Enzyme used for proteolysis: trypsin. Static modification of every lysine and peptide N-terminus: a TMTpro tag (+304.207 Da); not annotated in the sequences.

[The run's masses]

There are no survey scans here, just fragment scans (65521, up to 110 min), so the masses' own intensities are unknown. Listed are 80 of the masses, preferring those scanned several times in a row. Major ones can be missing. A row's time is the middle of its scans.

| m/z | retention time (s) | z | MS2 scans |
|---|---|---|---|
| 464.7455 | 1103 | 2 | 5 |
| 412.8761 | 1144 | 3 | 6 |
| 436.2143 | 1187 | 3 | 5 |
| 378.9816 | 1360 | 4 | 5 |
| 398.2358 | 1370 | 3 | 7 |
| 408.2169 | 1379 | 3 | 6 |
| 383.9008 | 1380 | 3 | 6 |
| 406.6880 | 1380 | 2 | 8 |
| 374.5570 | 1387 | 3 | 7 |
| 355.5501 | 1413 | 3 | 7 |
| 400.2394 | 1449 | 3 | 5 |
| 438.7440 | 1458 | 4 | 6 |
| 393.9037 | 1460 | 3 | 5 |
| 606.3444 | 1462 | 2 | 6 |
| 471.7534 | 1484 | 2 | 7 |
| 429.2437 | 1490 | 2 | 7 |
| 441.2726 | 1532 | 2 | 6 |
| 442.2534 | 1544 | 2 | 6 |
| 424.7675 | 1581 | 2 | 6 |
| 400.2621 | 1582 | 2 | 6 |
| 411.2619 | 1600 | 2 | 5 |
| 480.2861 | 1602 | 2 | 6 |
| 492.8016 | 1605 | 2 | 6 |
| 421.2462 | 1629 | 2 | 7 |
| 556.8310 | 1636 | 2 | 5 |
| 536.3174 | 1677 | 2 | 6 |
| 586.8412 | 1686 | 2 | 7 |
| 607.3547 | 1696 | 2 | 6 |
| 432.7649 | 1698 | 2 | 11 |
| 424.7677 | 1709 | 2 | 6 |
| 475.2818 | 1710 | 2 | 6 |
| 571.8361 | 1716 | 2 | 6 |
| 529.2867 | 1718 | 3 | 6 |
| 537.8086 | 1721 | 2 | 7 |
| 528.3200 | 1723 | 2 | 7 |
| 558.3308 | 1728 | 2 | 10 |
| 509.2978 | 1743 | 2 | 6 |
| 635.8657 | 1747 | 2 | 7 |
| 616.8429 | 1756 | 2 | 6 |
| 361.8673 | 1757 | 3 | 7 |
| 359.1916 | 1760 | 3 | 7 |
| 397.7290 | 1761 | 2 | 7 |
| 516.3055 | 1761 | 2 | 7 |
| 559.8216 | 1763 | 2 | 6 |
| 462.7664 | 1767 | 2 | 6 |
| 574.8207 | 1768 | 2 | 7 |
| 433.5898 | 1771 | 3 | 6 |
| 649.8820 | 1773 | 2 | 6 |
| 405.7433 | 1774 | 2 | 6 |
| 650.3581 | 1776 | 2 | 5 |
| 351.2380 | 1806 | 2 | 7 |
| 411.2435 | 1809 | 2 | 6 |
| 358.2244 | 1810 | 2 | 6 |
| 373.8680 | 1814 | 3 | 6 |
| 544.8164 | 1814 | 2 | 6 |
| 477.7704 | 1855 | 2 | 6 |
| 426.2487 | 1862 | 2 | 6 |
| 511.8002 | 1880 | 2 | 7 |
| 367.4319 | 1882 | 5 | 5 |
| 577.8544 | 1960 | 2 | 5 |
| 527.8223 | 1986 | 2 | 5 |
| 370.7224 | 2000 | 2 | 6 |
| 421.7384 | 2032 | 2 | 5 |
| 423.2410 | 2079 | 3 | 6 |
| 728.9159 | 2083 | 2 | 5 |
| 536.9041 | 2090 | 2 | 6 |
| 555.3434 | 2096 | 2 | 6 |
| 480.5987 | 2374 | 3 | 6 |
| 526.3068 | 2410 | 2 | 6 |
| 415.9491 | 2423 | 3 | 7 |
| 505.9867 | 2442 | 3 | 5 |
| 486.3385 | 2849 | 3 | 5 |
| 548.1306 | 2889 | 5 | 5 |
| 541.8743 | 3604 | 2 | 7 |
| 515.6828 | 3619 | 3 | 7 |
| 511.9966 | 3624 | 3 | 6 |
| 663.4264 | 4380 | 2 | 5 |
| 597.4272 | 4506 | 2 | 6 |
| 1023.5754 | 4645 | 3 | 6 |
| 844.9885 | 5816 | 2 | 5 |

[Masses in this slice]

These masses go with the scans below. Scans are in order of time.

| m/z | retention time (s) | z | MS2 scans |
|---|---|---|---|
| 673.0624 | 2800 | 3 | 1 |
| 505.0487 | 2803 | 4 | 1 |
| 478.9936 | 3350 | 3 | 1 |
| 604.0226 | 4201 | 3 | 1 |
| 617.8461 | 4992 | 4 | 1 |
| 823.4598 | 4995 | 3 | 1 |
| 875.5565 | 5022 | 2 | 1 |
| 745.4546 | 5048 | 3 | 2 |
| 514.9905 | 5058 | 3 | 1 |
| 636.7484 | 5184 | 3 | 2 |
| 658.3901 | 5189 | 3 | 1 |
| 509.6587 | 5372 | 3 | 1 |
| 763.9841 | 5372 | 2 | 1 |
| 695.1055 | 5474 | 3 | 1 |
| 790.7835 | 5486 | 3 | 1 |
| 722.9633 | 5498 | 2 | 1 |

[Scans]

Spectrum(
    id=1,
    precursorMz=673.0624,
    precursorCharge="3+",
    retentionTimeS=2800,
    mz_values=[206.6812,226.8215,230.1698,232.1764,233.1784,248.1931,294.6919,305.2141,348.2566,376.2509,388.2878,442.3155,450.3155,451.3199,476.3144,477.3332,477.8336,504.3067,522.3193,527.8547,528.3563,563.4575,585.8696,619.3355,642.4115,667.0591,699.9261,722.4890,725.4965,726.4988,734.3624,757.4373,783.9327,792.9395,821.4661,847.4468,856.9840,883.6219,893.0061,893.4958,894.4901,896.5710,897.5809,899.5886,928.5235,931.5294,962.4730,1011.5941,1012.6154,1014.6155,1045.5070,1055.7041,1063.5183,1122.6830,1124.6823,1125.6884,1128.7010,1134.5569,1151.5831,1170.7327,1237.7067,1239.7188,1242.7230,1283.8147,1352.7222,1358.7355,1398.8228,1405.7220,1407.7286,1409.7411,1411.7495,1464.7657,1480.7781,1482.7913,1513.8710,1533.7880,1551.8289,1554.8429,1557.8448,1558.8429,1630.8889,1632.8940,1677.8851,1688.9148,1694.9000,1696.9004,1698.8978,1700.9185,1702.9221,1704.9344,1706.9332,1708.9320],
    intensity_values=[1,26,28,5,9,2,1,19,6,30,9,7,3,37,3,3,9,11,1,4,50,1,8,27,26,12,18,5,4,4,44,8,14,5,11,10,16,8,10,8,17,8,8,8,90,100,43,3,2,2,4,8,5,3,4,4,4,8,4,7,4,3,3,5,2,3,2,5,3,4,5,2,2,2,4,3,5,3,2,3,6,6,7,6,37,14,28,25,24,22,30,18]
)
Putative IDs:
- AQDDLDTAKK [almost certain, 99%]
Labelled peaks:
* 305.2141 = intact tag
* 348.2566 = a1
* 376.2509 = b1
* 442.3155 = y2++
* 451.3199 = y1
* 476.3144 = a2
* 477.8336 = y3++
* 504.3067 = b2
* 528.3563 = y4++
* 585.8696 = y5++
* 619.3355 = b3
* 642.4115 = y6++
* 667.0591 = precursor-H2O+++
* 699.9261 = y7++
* 734.3624 = b4
* 757.4373 = y8++
* 783.9327 = b9++
* 821.4661 = y9++
* 847.4468 = b5
* 883.6219 = y2
* 962.4730 = b6
* 1045.5070 = b7-H2O
* 1055.7041 = y4
* 1063.5183 = b7
* 1134.5569 = b8
* 1170.7327 = y5
* 1283.8147 = y6
* 1513.8710 = y8

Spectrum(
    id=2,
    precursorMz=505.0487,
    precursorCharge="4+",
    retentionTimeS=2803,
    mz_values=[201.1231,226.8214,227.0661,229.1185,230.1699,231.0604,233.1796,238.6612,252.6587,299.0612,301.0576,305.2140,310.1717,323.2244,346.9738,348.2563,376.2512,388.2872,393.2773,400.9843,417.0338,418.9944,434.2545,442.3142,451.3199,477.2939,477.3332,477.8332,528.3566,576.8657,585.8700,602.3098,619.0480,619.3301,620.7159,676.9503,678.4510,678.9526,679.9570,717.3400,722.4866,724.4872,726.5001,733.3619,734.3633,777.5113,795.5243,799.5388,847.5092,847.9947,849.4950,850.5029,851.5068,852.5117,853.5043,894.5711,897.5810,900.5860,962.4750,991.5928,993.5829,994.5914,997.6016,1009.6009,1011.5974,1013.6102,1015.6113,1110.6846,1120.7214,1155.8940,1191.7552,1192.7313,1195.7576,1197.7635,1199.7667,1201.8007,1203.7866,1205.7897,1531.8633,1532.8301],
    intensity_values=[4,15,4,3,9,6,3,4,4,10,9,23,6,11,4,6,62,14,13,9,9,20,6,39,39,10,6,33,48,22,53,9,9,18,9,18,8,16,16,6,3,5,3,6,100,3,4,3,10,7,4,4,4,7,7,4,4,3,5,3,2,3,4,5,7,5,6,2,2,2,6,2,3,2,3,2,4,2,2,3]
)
Same neutral mass as scan 1, at another charge and at about the same time. The peaks in common include scan 1's b3, b4, b6, y1, y2++, y3++, y4++ and y5++.
Putative IDs:
- AQDDLDTAKK [almost certain, 99%]
Labelled peaks:
* 201.1231 = int. DL-CO
* 229.1185 = int. DL
* 231.0604 = int. DD
* 305.2140 = intact tag
* 348.2563 = a1
* 376.2512 = b1
* 442.3142 = y2++
* 451.3199 = y1
* 477.8332 = y3++
* 528.3566 = y4++
* 576.8657 = y5-H2O++
* 585.8700 = y5++
* 602.3098 = b3-NH3
* 619.3301 = b3
* 717.3400 = b4-NH3
* 734.3633 = b4
* 962.4750 = b6

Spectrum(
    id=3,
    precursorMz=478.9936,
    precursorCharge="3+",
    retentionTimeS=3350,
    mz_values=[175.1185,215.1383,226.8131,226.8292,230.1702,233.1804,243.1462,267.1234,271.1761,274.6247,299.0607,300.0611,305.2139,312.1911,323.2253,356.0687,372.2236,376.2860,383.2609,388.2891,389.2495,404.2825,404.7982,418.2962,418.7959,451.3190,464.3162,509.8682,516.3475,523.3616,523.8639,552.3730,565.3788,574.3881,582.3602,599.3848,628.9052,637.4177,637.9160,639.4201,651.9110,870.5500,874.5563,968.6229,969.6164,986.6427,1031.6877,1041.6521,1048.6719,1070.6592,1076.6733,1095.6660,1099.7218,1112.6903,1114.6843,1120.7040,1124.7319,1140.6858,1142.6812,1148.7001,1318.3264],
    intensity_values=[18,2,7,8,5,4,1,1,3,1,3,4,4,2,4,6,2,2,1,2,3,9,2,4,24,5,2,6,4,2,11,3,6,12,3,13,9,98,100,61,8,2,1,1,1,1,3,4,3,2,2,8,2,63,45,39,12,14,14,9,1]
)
Putative IDs:
- VKPITLR [almost certain, 98%]
Labelled peaks:
* 175.1185 = y1
* 271.1761 = y2-NH3
* 305.2139 = intact tag
* 372.2236 = y3-NH3
* 376.2860 = a1
* 389.2495 = y3
* 404.2825 = b1
* 418.7959 = b2++
* 516.3475 = y6++
* 523.8639 = b4++
* 565.3788 = b5-H2O++
* 574.3881 = b5++
* 582.3602 = y5-NH3
* 599.3848 = y5
* 1031.6877 = y6

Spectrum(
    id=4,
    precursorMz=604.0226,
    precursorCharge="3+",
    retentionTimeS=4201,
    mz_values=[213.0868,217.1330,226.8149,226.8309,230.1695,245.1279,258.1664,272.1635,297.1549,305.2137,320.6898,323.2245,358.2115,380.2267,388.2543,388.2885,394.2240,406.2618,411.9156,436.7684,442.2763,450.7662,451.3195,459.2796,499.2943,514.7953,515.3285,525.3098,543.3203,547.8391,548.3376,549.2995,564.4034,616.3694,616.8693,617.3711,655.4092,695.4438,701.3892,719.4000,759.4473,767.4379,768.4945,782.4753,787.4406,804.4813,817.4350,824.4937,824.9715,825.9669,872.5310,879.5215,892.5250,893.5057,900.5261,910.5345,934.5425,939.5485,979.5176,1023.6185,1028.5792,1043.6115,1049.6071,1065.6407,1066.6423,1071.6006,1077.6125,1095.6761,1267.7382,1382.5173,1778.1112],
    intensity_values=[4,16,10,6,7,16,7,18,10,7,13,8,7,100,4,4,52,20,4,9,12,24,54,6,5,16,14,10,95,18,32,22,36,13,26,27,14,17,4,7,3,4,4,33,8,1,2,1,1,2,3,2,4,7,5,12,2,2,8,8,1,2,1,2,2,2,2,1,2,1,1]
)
Putative IDs:
- THPFLQSMLK [almost certain, 99%]
Labelled peaks:
* 217.1330 = int. PF-CO
* 245.1279 = int. PF
* 272.1635 = b2++
* 305.2137 = intact tag
* 320.6898 = b3++
* 358.2115 = int. PFL
* 394.2240 = b4++
* 406.2618 = b1
* 450.7662 = b5++
* 451.3195 = y1
* 514.7953 = b6++
* 515.3285 = a2
* 525.3098 = b2-H2O
* 543.3203 = b2
* 564.4034 = y2
* 695.4438 = y3
* 759.4473 = a4
* 782.4753 = y4
* 787.4406 = b4
* 872.5310 = a5
* 892.5250 = y5-H2O
* 893.5057 = y5-NH3
* 900.5261 = b5
* 910.5345 = y5
* 1023.6185 = y6
* 1028.5792 = b6
* 1267.7382 = y8

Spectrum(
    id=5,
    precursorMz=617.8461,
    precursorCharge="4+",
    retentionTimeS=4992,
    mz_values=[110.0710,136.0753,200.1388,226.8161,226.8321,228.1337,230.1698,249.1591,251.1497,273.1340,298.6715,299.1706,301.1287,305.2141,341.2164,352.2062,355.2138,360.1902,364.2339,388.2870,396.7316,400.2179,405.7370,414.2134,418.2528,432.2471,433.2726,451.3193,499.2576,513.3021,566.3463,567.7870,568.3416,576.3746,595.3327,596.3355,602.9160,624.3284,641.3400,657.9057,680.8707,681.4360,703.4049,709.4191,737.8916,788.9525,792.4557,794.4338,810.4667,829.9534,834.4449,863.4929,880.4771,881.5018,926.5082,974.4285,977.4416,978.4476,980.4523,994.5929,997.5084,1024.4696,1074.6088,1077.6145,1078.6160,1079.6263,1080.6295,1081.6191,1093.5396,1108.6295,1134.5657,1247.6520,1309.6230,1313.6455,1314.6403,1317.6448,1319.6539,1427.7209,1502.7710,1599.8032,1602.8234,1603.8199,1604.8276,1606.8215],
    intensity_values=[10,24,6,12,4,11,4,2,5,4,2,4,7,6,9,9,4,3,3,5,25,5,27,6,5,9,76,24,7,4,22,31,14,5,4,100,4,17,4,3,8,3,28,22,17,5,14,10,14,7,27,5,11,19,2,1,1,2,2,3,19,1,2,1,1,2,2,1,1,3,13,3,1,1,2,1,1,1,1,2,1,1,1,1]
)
Putative IDs:
- QYITALNIIHYMHDK [almost certain, 99%]
Labelled peaks:
* 110.0710 = H immonium
* 136.0753 = Y immonium
* 200.1388 = int. LN-CO
* 228.1337 = int. LN
* 251.1497 = int. IH
* 273.1340 = int. HY-CO
* 299.1706 = int. ALN
* 301.1287 = int. HY
* 305.2141 = intact tag
* 341.2164 = int. LNI
* 352.2062 = y3++
* 364.2339 = int. IIH
* 400.2179 = int. TALN
* 414.2134 = int. IHY
* 433.2726 = b1
* 451.3193 = y1
* 499.2576 = y5++
* 566.3463 = y2
* 567.7870 = y6++
* 568.3416 = a2
* 596.3355 = b2
* 624.3284 = y7++
* 680.8707 = y8++
* 703.4049 = y3
* 709.4191 = b3
* 737.8916 = y9++
* 792.4557 = b4-H2O
* 794.4338 = y10++
* 810.4667 = b4
* 829.9534 = y11++
* 834.4449 = y4
* 863.4929 = b5-H2O
* 880.4771 = y12++
* 881.5018 = b5
* 994.5929 = b6
* 997.5084 = y5
* 1080.6295 = a7
* 1108.6295 = b7
* 1134.5657 = y6
* 1247.6520 = y7

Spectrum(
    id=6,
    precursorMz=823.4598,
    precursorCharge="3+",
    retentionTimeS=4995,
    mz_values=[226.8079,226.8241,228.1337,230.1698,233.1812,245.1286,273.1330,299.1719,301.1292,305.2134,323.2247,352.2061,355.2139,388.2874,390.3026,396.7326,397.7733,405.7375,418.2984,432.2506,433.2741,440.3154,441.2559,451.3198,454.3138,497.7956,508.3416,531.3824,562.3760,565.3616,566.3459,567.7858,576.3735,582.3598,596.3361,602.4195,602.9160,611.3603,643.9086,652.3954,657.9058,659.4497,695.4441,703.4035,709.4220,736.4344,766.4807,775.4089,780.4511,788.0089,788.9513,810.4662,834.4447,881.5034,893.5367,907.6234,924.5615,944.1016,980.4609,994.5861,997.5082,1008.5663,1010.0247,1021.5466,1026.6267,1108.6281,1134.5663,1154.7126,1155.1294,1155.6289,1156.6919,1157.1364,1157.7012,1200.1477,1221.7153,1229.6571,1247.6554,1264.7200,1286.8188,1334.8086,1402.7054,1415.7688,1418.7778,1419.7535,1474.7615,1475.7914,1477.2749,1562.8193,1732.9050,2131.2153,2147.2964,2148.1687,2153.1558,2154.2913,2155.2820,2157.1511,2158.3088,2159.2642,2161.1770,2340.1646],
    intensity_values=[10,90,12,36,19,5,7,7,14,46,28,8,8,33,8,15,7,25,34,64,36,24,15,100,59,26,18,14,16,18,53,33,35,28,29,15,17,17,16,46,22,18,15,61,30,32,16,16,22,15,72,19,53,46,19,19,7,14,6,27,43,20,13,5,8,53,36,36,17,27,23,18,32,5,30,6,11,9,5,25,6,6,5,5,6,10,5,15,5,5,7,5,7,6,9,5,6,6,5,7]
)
Same neutral mass as scan 5, at another charge and at about the same time. Shared peaks include scan 5's y2, y3, y3++, y4, y5, y6, y6++ and y7.
Putative IDs:
- QYITALNIIHYMHDK [almost certain, 99%]
Labelled peaks:
* 299.1719 = int. ALN
* 305.2134 = intact tag
* 352.2061 = y3++
* 433.2741 = b1
* 451.3198 = y1
* 566.3459 = y2
* 567.7858 = y6++
* 596.3361 = b2
* 703.4035 = y3
* 709.4220 = b3
* 736.4344 = b10++
* 810.4662 = b4
* 834.4447 = y4
* 881.5034 = b5
* 994.5861 = b6
* 997.5082 = y5
* 1108.6281 = b7
* 1134.5663 = y6
* 1221.7153 = b8
* 1247.6554 = y7
* 1334.8086 = b9

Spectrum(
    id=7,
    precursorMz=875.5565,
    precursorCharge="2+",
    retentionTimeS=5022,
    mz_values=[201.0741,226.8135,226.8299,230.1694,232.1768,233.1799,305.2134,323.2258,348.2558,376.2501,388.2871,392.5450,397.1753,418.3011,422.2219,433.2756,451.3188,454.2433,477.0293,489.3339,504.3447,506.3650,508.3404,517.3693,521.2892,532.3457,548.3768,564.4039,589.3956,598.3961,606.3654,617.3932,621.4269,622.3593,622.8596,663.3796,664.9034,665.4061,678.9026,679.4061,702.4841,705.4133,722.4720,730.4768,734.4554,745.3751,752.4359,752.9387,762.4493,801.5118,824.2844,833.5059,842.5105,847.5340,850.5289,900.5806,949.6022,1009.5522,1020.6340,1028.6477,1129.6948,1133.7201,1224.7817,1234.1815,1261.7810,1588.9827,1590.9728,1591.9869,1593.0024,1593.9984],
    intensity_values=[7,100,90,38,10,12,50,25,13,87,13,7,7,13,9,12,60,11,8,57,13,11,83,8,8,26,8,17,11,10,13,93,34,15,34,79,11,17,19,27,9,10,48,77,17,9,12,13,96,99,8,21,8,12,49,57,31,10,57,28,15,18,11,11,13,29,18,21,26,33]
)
Putative IDs:
- ALQIAVQTLGK [almost certain, 99%]
Labelled peaks:
* 305.2134 = intact tag
* 348.2558 = a1
* 376.2501 = b1
* 451.3188 = y1
* 489.3339 = b2
* 508.3404 = y2
* 589.3956 = a3
* 617.3932 = b3
* 621.4269 = y3
* 702.4841 = a4
* 722.4720 = y4
* 730.4768 = b4
* 801.5118 = b5
* 833.5059 = y5-NH3
* 850.5289 = y5
* 900.5806 = b6
* 949.6022 = y6
* 1020.6340 = y7
* 1028.6477 = b7
* 1129.6948 = b8
* 1133.7201 = y8
* 1261.7810 = y9

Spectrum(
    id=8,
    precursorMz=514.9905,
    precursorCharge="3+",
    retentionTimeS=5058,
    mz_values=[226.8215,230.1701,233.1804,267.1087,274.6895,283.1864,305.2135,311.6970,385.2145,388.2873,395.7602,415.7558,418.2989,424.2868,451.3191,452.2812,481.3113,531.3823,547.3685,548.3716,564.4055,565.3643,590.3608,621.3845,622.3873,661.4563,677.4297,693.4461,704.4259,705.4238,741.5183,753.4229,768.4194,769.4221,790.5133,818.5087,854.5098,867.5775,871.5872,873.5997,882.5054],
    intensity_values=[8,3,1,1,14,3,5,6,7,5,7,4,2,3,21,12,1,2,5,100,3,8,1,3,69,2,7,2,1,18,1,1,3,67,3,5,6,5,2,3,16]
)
Putative IDs:
- FLGM(ox)IIPK [almost certain, 99%]
Labelled peaks:
* 274.6895 = y2++
* 305.2135 = intact tag
* 424.2868 = a1
* 451.3191 = y1
* 452.2812 = b1
* 548.3716 = y2
* 565.3643 = b2
* 622.3873 = b3
* 661.4563 = y3
* 705.4238 = b4-CH4SO
* 769.4221 = b4
* 818.5087 = b5-CH4SO
* 854.5098 = a5
* 882.5054 = b5

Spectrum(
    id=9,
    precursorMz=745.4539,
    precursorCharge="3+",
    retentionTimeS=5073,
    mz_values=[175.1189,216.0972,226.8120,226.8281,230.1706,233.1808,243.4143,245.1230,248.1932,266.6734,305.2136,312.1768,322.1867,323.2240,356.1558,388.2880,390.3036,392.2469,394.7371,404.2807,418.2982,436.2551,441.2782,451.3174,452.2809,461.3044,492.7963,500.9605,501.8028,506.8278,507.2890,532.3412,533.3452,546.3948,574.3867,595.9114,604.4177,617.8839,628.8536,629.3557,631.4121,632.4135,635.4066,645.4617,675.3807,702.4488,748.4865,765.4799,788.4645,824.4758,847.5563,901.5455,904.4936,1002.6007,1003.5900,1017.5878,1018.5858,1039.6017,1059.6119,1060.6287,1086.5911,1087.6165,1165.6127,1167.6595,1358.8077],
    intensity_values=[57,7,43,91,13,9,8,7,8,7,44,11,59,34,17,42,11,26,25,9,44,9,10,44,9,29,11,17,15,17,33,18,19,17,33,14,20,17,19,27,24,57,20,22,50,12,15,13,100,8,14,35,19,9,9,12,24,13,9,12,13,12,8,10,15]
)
Putative IDs:
- MAPALLTGNTIVIKPS [almost certain, 99%]
Labelled peaks:
* 305.2136 = intact tag
* 436.2551 = b1
* 507.2890 = b2
* 635.4066 = y3
* 675.3807 = b4
* 748.4865 = y4
* 788.4645 = b5
* 847.5563 = y5
* 901.5455 = b6
* 1002.6007 = b7
* 1059.6119 = b8

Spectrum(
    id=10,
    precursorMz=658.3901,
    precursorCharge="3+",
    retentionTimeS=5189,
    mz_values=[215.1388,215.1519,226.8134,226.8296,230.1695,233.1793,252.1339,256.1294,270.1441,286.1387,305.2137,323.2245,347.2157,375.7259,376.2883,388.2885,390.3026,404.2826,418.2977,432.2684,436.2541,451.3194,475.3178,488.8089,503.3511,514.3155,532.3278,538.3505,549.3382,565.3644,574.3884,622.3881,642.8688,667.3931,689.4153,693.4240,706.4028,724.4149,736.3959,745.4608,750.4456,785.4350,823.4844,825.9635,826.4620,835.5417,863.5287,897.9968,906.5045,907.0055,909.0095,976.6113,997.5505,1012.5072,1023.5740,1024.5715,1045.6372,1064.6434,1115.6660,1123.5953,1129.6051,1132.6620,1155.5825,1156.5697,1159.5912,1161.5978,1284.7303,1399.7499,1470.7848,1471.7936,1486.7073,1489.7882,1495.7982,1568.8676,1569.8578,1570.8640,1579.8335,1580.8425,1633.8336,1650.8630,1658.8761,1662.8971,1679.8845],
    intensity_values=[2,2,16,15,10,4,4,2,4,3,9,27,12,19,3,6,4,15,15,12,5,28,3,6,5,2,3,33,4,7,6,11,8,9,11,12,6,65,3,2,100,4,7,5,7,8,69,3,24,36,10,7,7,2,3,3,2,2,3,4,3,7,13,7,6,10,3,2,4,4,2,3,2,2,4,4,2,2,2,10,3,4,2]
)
Putative IDs:
- IFGAGLLSSVGESK [almost certain, 99%]
Labelled peaks:
* 286.1387 = int. VGE
* 305.2137 = intact tag
* 390.3026 = a1
* 418.2977 = b1
* 451.3194 = y1
* 538.3505 = y2
* 565.3644 = b2
* 622.3881 = b3
* 667.3931 = y3
* 693.4240 = b4
* 706.4028 = y4-H2O
* 724.4149 = y4
* 750.4456 = b5
* 823.4844 = y5
* 863.5287 = b6
* 976.6113 = b7
* 997.5505 = y7
* 1045.6372 = b8-H2O
* 1132.6620 = b9-H2O

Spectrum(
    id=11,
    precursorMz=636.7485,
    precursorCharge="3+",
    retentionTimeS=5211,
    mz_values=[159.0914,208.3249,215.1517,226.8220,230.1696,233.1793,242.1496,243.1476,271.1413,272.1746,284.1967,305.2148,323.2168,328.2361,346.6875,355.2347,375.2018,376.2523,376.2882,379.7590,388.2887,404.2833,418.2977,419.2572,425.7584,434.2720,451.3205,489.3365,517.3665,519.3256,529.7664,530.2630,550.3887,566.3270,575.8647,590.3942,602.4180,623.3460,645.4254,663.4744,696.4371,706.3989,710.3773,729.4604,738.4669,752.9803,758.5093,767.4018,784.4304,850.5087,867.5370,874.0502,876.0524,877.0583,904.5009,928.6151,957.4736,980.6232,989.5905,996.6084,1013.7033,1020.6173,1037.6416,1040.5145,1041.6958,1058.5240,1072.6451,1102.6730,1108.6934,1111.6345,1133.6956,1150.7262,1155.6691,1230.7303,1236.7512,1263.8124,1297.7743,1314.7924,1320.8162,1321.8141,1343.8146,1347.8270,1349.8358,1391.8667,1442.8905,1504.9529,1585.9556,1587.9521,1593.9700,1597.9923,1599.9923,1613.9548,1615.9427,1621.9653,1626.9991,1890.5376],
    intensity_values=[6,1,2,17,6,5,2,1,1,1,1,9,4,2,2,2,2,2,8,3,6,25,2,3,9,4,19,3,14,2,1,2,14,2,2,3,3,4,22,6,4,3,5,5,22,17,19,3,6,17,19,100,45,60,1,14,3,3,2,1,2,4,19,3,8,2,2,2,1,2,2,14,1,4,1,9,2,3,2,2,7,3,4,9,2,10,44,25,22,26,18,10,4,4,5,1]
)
Putative IDs:
- VLQLLGLPYRK [almost certain, 99%]
Labelled peaks:
* 284.1967 = int. LLG
* 305.2148 = intact tag
* 355.2347 = int. LQL
* 376.2882 = a1
* 404.2833 = b1
* 425.7584 = y4-NH3++
* 434.2720 = y4++
* 451.3205 = y1
* 517.3665 = b2
* 519.3256 = y6++
* 575.8647 = y7++
* 590.3942 = y2-NH3
* 645.4254 = b3
* 696.4371 = y9++
* 729.4604 = b10++
* 752.9803 = y10++
* 758.5093 = b4
* 850.5087 = y4-NH3
* 867.5370 = y4
* 928.6151 = b6
* 980.6232 = y5
* 1013.7033 = a7
* 1020.6173 = y6-NH3
* 1037.6416 = y6
* 1041.6958 = b7
* 1133.6956 = y7-NH3
* 1150.7262 = y7
* 1263.8124 = y8
* 1391.8667 = y9
* 1504.9529 = y10

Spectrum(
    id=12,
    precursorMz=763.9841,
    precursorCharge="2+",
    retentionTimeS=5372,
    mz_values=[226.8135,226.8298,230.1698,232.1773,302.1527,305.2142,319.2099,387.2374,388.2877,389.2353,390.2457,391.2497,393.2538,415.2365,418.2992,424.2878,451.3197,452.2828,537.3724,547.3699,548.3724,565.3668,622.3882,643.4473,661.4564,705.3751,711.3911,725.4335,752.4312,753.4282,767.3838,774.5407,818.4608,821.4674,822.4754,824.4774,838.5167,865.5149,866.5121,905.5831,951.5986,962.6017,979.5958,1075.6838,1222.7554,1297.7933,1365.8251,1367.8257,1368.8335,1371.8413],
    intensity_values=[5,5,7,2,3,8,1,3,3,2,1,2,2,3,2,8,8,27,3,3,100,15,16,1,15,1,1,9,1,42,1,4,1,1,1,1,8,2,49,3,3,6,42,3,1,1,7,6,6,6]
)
Against scan 8, the neutral mass is about 16.00 Da lighter. Shared peaks include scan 8's b1, b2, b3, y1, y2 and y3. Moved by the same mass: scan 8's b4 to 753.4282, b5 to 866.5121.
Putative IDs:
- FLGMIIPK [almost certain, 99%]
Labelled peaks:
* 302.1527 = int. LGM
* 305.2142 = intact tag
* 415.2365 = int. LGMI
* 424.2878 = a1
* 451.3197 = y1
* 452.2828 = b1
* 537.3724 = a2
* 548.3724 = y2
* 565.3668 = b2
* 622.3882 = b3
* 643.4473 = y3-H2O
* 661.4564 = y3
* 725.4335 = a4
* 753.4282 = b4
* 774.5407 = y4
* 838.5167 = a5
* 866.5121 = b5
* 905.5831 = y5
* 951.5986 = a6
* 962.6017 = y6
* 979.5958 = b6
* 1075.6838 = y7

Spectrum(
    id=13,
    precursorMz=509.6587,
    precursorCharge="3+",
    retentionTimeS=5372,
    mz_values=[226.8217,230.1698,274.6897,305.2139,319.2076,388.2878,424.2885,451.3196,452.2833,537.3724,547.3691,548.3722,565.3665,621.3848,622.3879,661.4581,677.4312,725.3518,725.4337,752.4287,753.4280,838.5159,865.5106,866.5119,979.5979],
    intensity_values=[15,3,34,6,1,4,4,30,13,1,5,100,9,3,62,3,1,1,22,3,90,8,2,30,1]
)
The same neutral mass as scan 12, in a different charge state and at about the same time. The peaks in common include that scan's b2, b3, b4, b5, b6, y1, y2 and y3.
Putative IDs:
- FLGMIIPK [almost certain, 99%]
Labelled peaks:
* 274.6897 = y2++
* 305.2139 = intact tag
* 424.2885 = a1
* 451.3196 = y1
* 452.2833 = b1
* 537.3724 = a2
* 548.3722 = y2
* 565.3665 = b2
* 622.3879 = b3
* 661.4581 = y3
* 725.4337 = a4
* 753.4280 = b4
* 838.5159 = a5
* 866.5119 = b5
* 979.5979 = b6

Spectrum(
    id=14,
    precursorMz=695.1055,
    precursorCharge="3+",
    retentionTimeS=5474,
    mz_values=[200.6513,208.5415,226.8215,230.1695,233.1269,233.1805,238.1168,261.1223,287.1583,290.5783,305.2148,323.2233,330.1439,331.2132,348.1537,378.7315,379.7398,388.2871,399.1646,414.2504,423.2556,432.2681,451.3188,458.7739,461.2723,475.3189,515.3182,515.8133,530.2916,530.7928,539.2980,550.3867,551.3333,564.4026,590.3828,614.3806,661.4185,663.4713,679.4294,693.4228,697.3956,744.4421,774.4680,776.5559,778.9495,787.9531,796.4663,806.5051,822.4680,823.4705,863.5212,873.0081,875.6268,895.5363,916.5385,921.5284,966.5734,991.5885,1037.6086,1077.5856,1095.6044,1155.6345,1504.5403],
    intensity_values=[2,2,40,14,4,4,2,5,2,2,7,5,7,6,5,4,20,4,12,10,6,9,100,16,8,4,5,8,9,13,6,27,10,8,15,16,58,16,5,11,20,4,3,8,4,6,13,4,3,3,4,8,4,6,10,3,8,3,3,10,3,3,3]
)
Putative IDs:
- ATLAPYSSLVLLVK [almost certain, 99%]
Labelled peaks:
* 305.2148 = intact tag
* 330.1439 = int. PYS-H2O
* 348.1537 = int. PYS
* 451.3188 = y1
* 550.3867 = y2
* 590.3828 = b3
* 661.4185 = b4
* 663.4713 = y3
* 776.5559 = y4
* 875.6268 = y5
* 921.5284 = b6
* 1077.5856 = b8-H2O
* 1095.6044 = b8

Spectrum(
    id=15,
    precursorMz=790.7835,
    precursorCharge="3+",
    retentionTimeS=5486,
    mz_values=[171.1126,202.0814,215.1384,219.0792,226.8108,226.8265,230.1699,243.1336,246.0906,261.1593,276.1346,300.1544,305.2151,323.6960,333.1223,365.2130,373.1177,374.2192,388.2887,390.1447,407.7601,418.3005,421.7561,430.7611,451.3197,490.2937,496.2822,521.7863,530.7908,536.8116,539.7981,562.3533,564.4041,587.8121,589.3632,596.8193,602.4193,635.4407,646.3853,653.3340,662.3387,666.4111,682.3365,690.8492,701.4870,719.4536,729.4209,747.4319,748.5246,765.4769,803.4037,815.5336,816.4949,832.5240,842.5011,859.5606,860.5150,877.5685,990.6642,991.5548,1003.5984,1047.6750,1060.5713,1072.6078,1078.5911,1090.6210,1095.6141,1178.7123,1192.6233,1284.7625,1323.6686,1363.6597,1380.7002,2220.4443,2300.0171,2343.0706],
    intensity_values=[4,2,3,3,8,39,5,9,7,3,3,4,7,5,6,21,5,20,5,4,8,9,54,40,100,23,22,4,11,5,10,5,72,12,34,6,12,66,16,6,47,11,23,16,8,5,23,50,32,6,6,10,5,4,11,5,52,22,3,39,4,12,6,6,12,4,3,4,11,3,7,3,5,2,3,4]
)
Putative IDs:
- GGAVGTLMSNMGLELALK [almost certain, 99%]
Labelled peaks:
* 171.1126 = int. AV
* 202.0814 = int. SN
* 215.1384 = int. TL
* 219.0792 = int. MS
* 243.1336 = int. LE
* 246.0906 = int. NM
* 300.1544 = int. GLE
* 305.2151 = intact tag
* 333.1223 = int. MSN
* 390.1447 = int. SNMG
* 451.3197 = y1
* 490.2937 = b3
* 564.4041 = y2
* 589.3632 = b4
* 635.4407 = y3
* 646.3853 = b5
* 729.4209 = b6-H2O
* 747.4319 = b6
* 748.5246 = y4
* 832.5240 = a7
* 842.5011 = b7-H2O
* 859.5606 = y5-H2O
* 860.5150 = b7
* 877.5685 = y5
* 991.5548 = b8
* 1047.6750 = y7
* 1060.5713 = b9-H2O
* 1078.5911 = b9
* 1178.7123 = y8
* 1192.6233 = b10
* 1323.6686 = b11
* 1363.6597 = b12-NH3
* 1380.7002 = b12

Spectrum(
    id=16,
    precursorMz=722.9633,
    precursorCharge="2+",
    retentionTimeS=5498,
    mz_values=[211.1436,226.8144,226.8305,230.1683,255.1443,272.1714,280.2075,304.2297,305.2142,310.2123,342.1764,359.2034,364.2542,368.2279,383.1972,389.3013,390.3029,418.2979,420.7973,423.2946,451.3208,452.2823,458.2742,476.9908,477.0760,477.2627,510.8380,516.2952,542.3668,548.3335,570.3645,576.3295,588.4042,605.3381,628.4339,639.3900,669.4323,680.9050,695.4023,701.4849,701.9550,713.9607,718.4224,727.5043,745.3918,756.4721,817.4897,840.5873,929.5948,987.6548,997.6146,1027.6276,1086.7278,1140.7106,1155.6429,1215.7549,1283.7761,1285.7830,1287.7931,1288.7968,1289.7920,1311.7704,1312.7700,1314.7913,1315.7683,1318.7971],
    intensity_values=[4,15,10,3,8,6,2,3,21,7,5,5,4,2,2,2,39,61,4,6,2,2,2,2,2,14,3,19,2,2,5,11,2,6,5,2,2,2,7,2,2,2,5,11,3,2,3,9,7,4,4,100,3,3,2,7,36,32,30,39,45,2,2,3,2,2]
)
Putative IDs:
- IPLVLFVSPR [almost certain, 99%]
Labelled peaks:
* 211.1436 = int. PL
* 255.1443 = y2-NH3
* 272.1714 = y2
* 305.2142 = intact tag
* 310.2123 = int. PLV
* 342.1764 = y3-NH3
* 359.2034 = y3
* 390.3029 = a1
* 418.2979 = b1
* 423.2946 = int. PLVL
* 458.2742 = y4
* 570.3645 = int. PLVLF
* 605.3381 = y5
* 628.4339 = b3
* 669.4323 = int. PLVLFV
* 713.9607 = precursor-H2O++
* 718.4224 = y6
* 727.5043 = b4
* 817.4897 = y7
* 840.5873 = b5
* 987.6548 = b6
* 1027.6276 = y9
* 1086.7278 = b7
Looks chimeric with: IGLLLDMPLR/2 at m/z 722.95, with y4 516.2952, b3 588.4042, b4 701.4849, b6 929.5948

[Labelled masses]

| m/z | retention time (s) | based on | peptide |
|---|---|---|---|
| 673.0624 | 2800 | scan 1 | AQDDLDTAKK |
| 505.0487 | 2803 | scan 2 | AQDDLDTAKK |
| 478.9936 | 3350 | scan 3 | VKPITLR |
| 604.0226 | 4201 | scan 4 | THPFLQSMLK |
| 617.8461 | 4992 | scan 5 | QYITALNIIHYMHDK |
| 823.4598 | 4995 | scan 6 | QYITALNIIHYMHDK |
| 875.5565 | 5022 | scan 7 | ALQIAVQTLGK |
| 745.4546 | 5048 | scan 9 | MAPALLTGNTIVIKPS |
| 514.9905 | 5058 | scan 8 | FLGM(ox)IIPK |
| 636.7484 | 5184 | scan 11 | VLQLLGLPYRK |
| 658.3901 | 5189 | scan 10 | IFGAGLLSSVGESK |
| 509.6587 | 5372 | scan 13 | FLGMIIPK |
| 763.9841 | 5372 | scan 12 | FLGMIIPK |
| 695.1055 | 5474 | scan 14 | ATLAPYSSLVLLVK |
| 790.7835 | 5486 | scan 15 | GGAVGTLMSNMGLELALK |
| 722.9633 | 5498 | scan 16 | IPLVLFVSPR |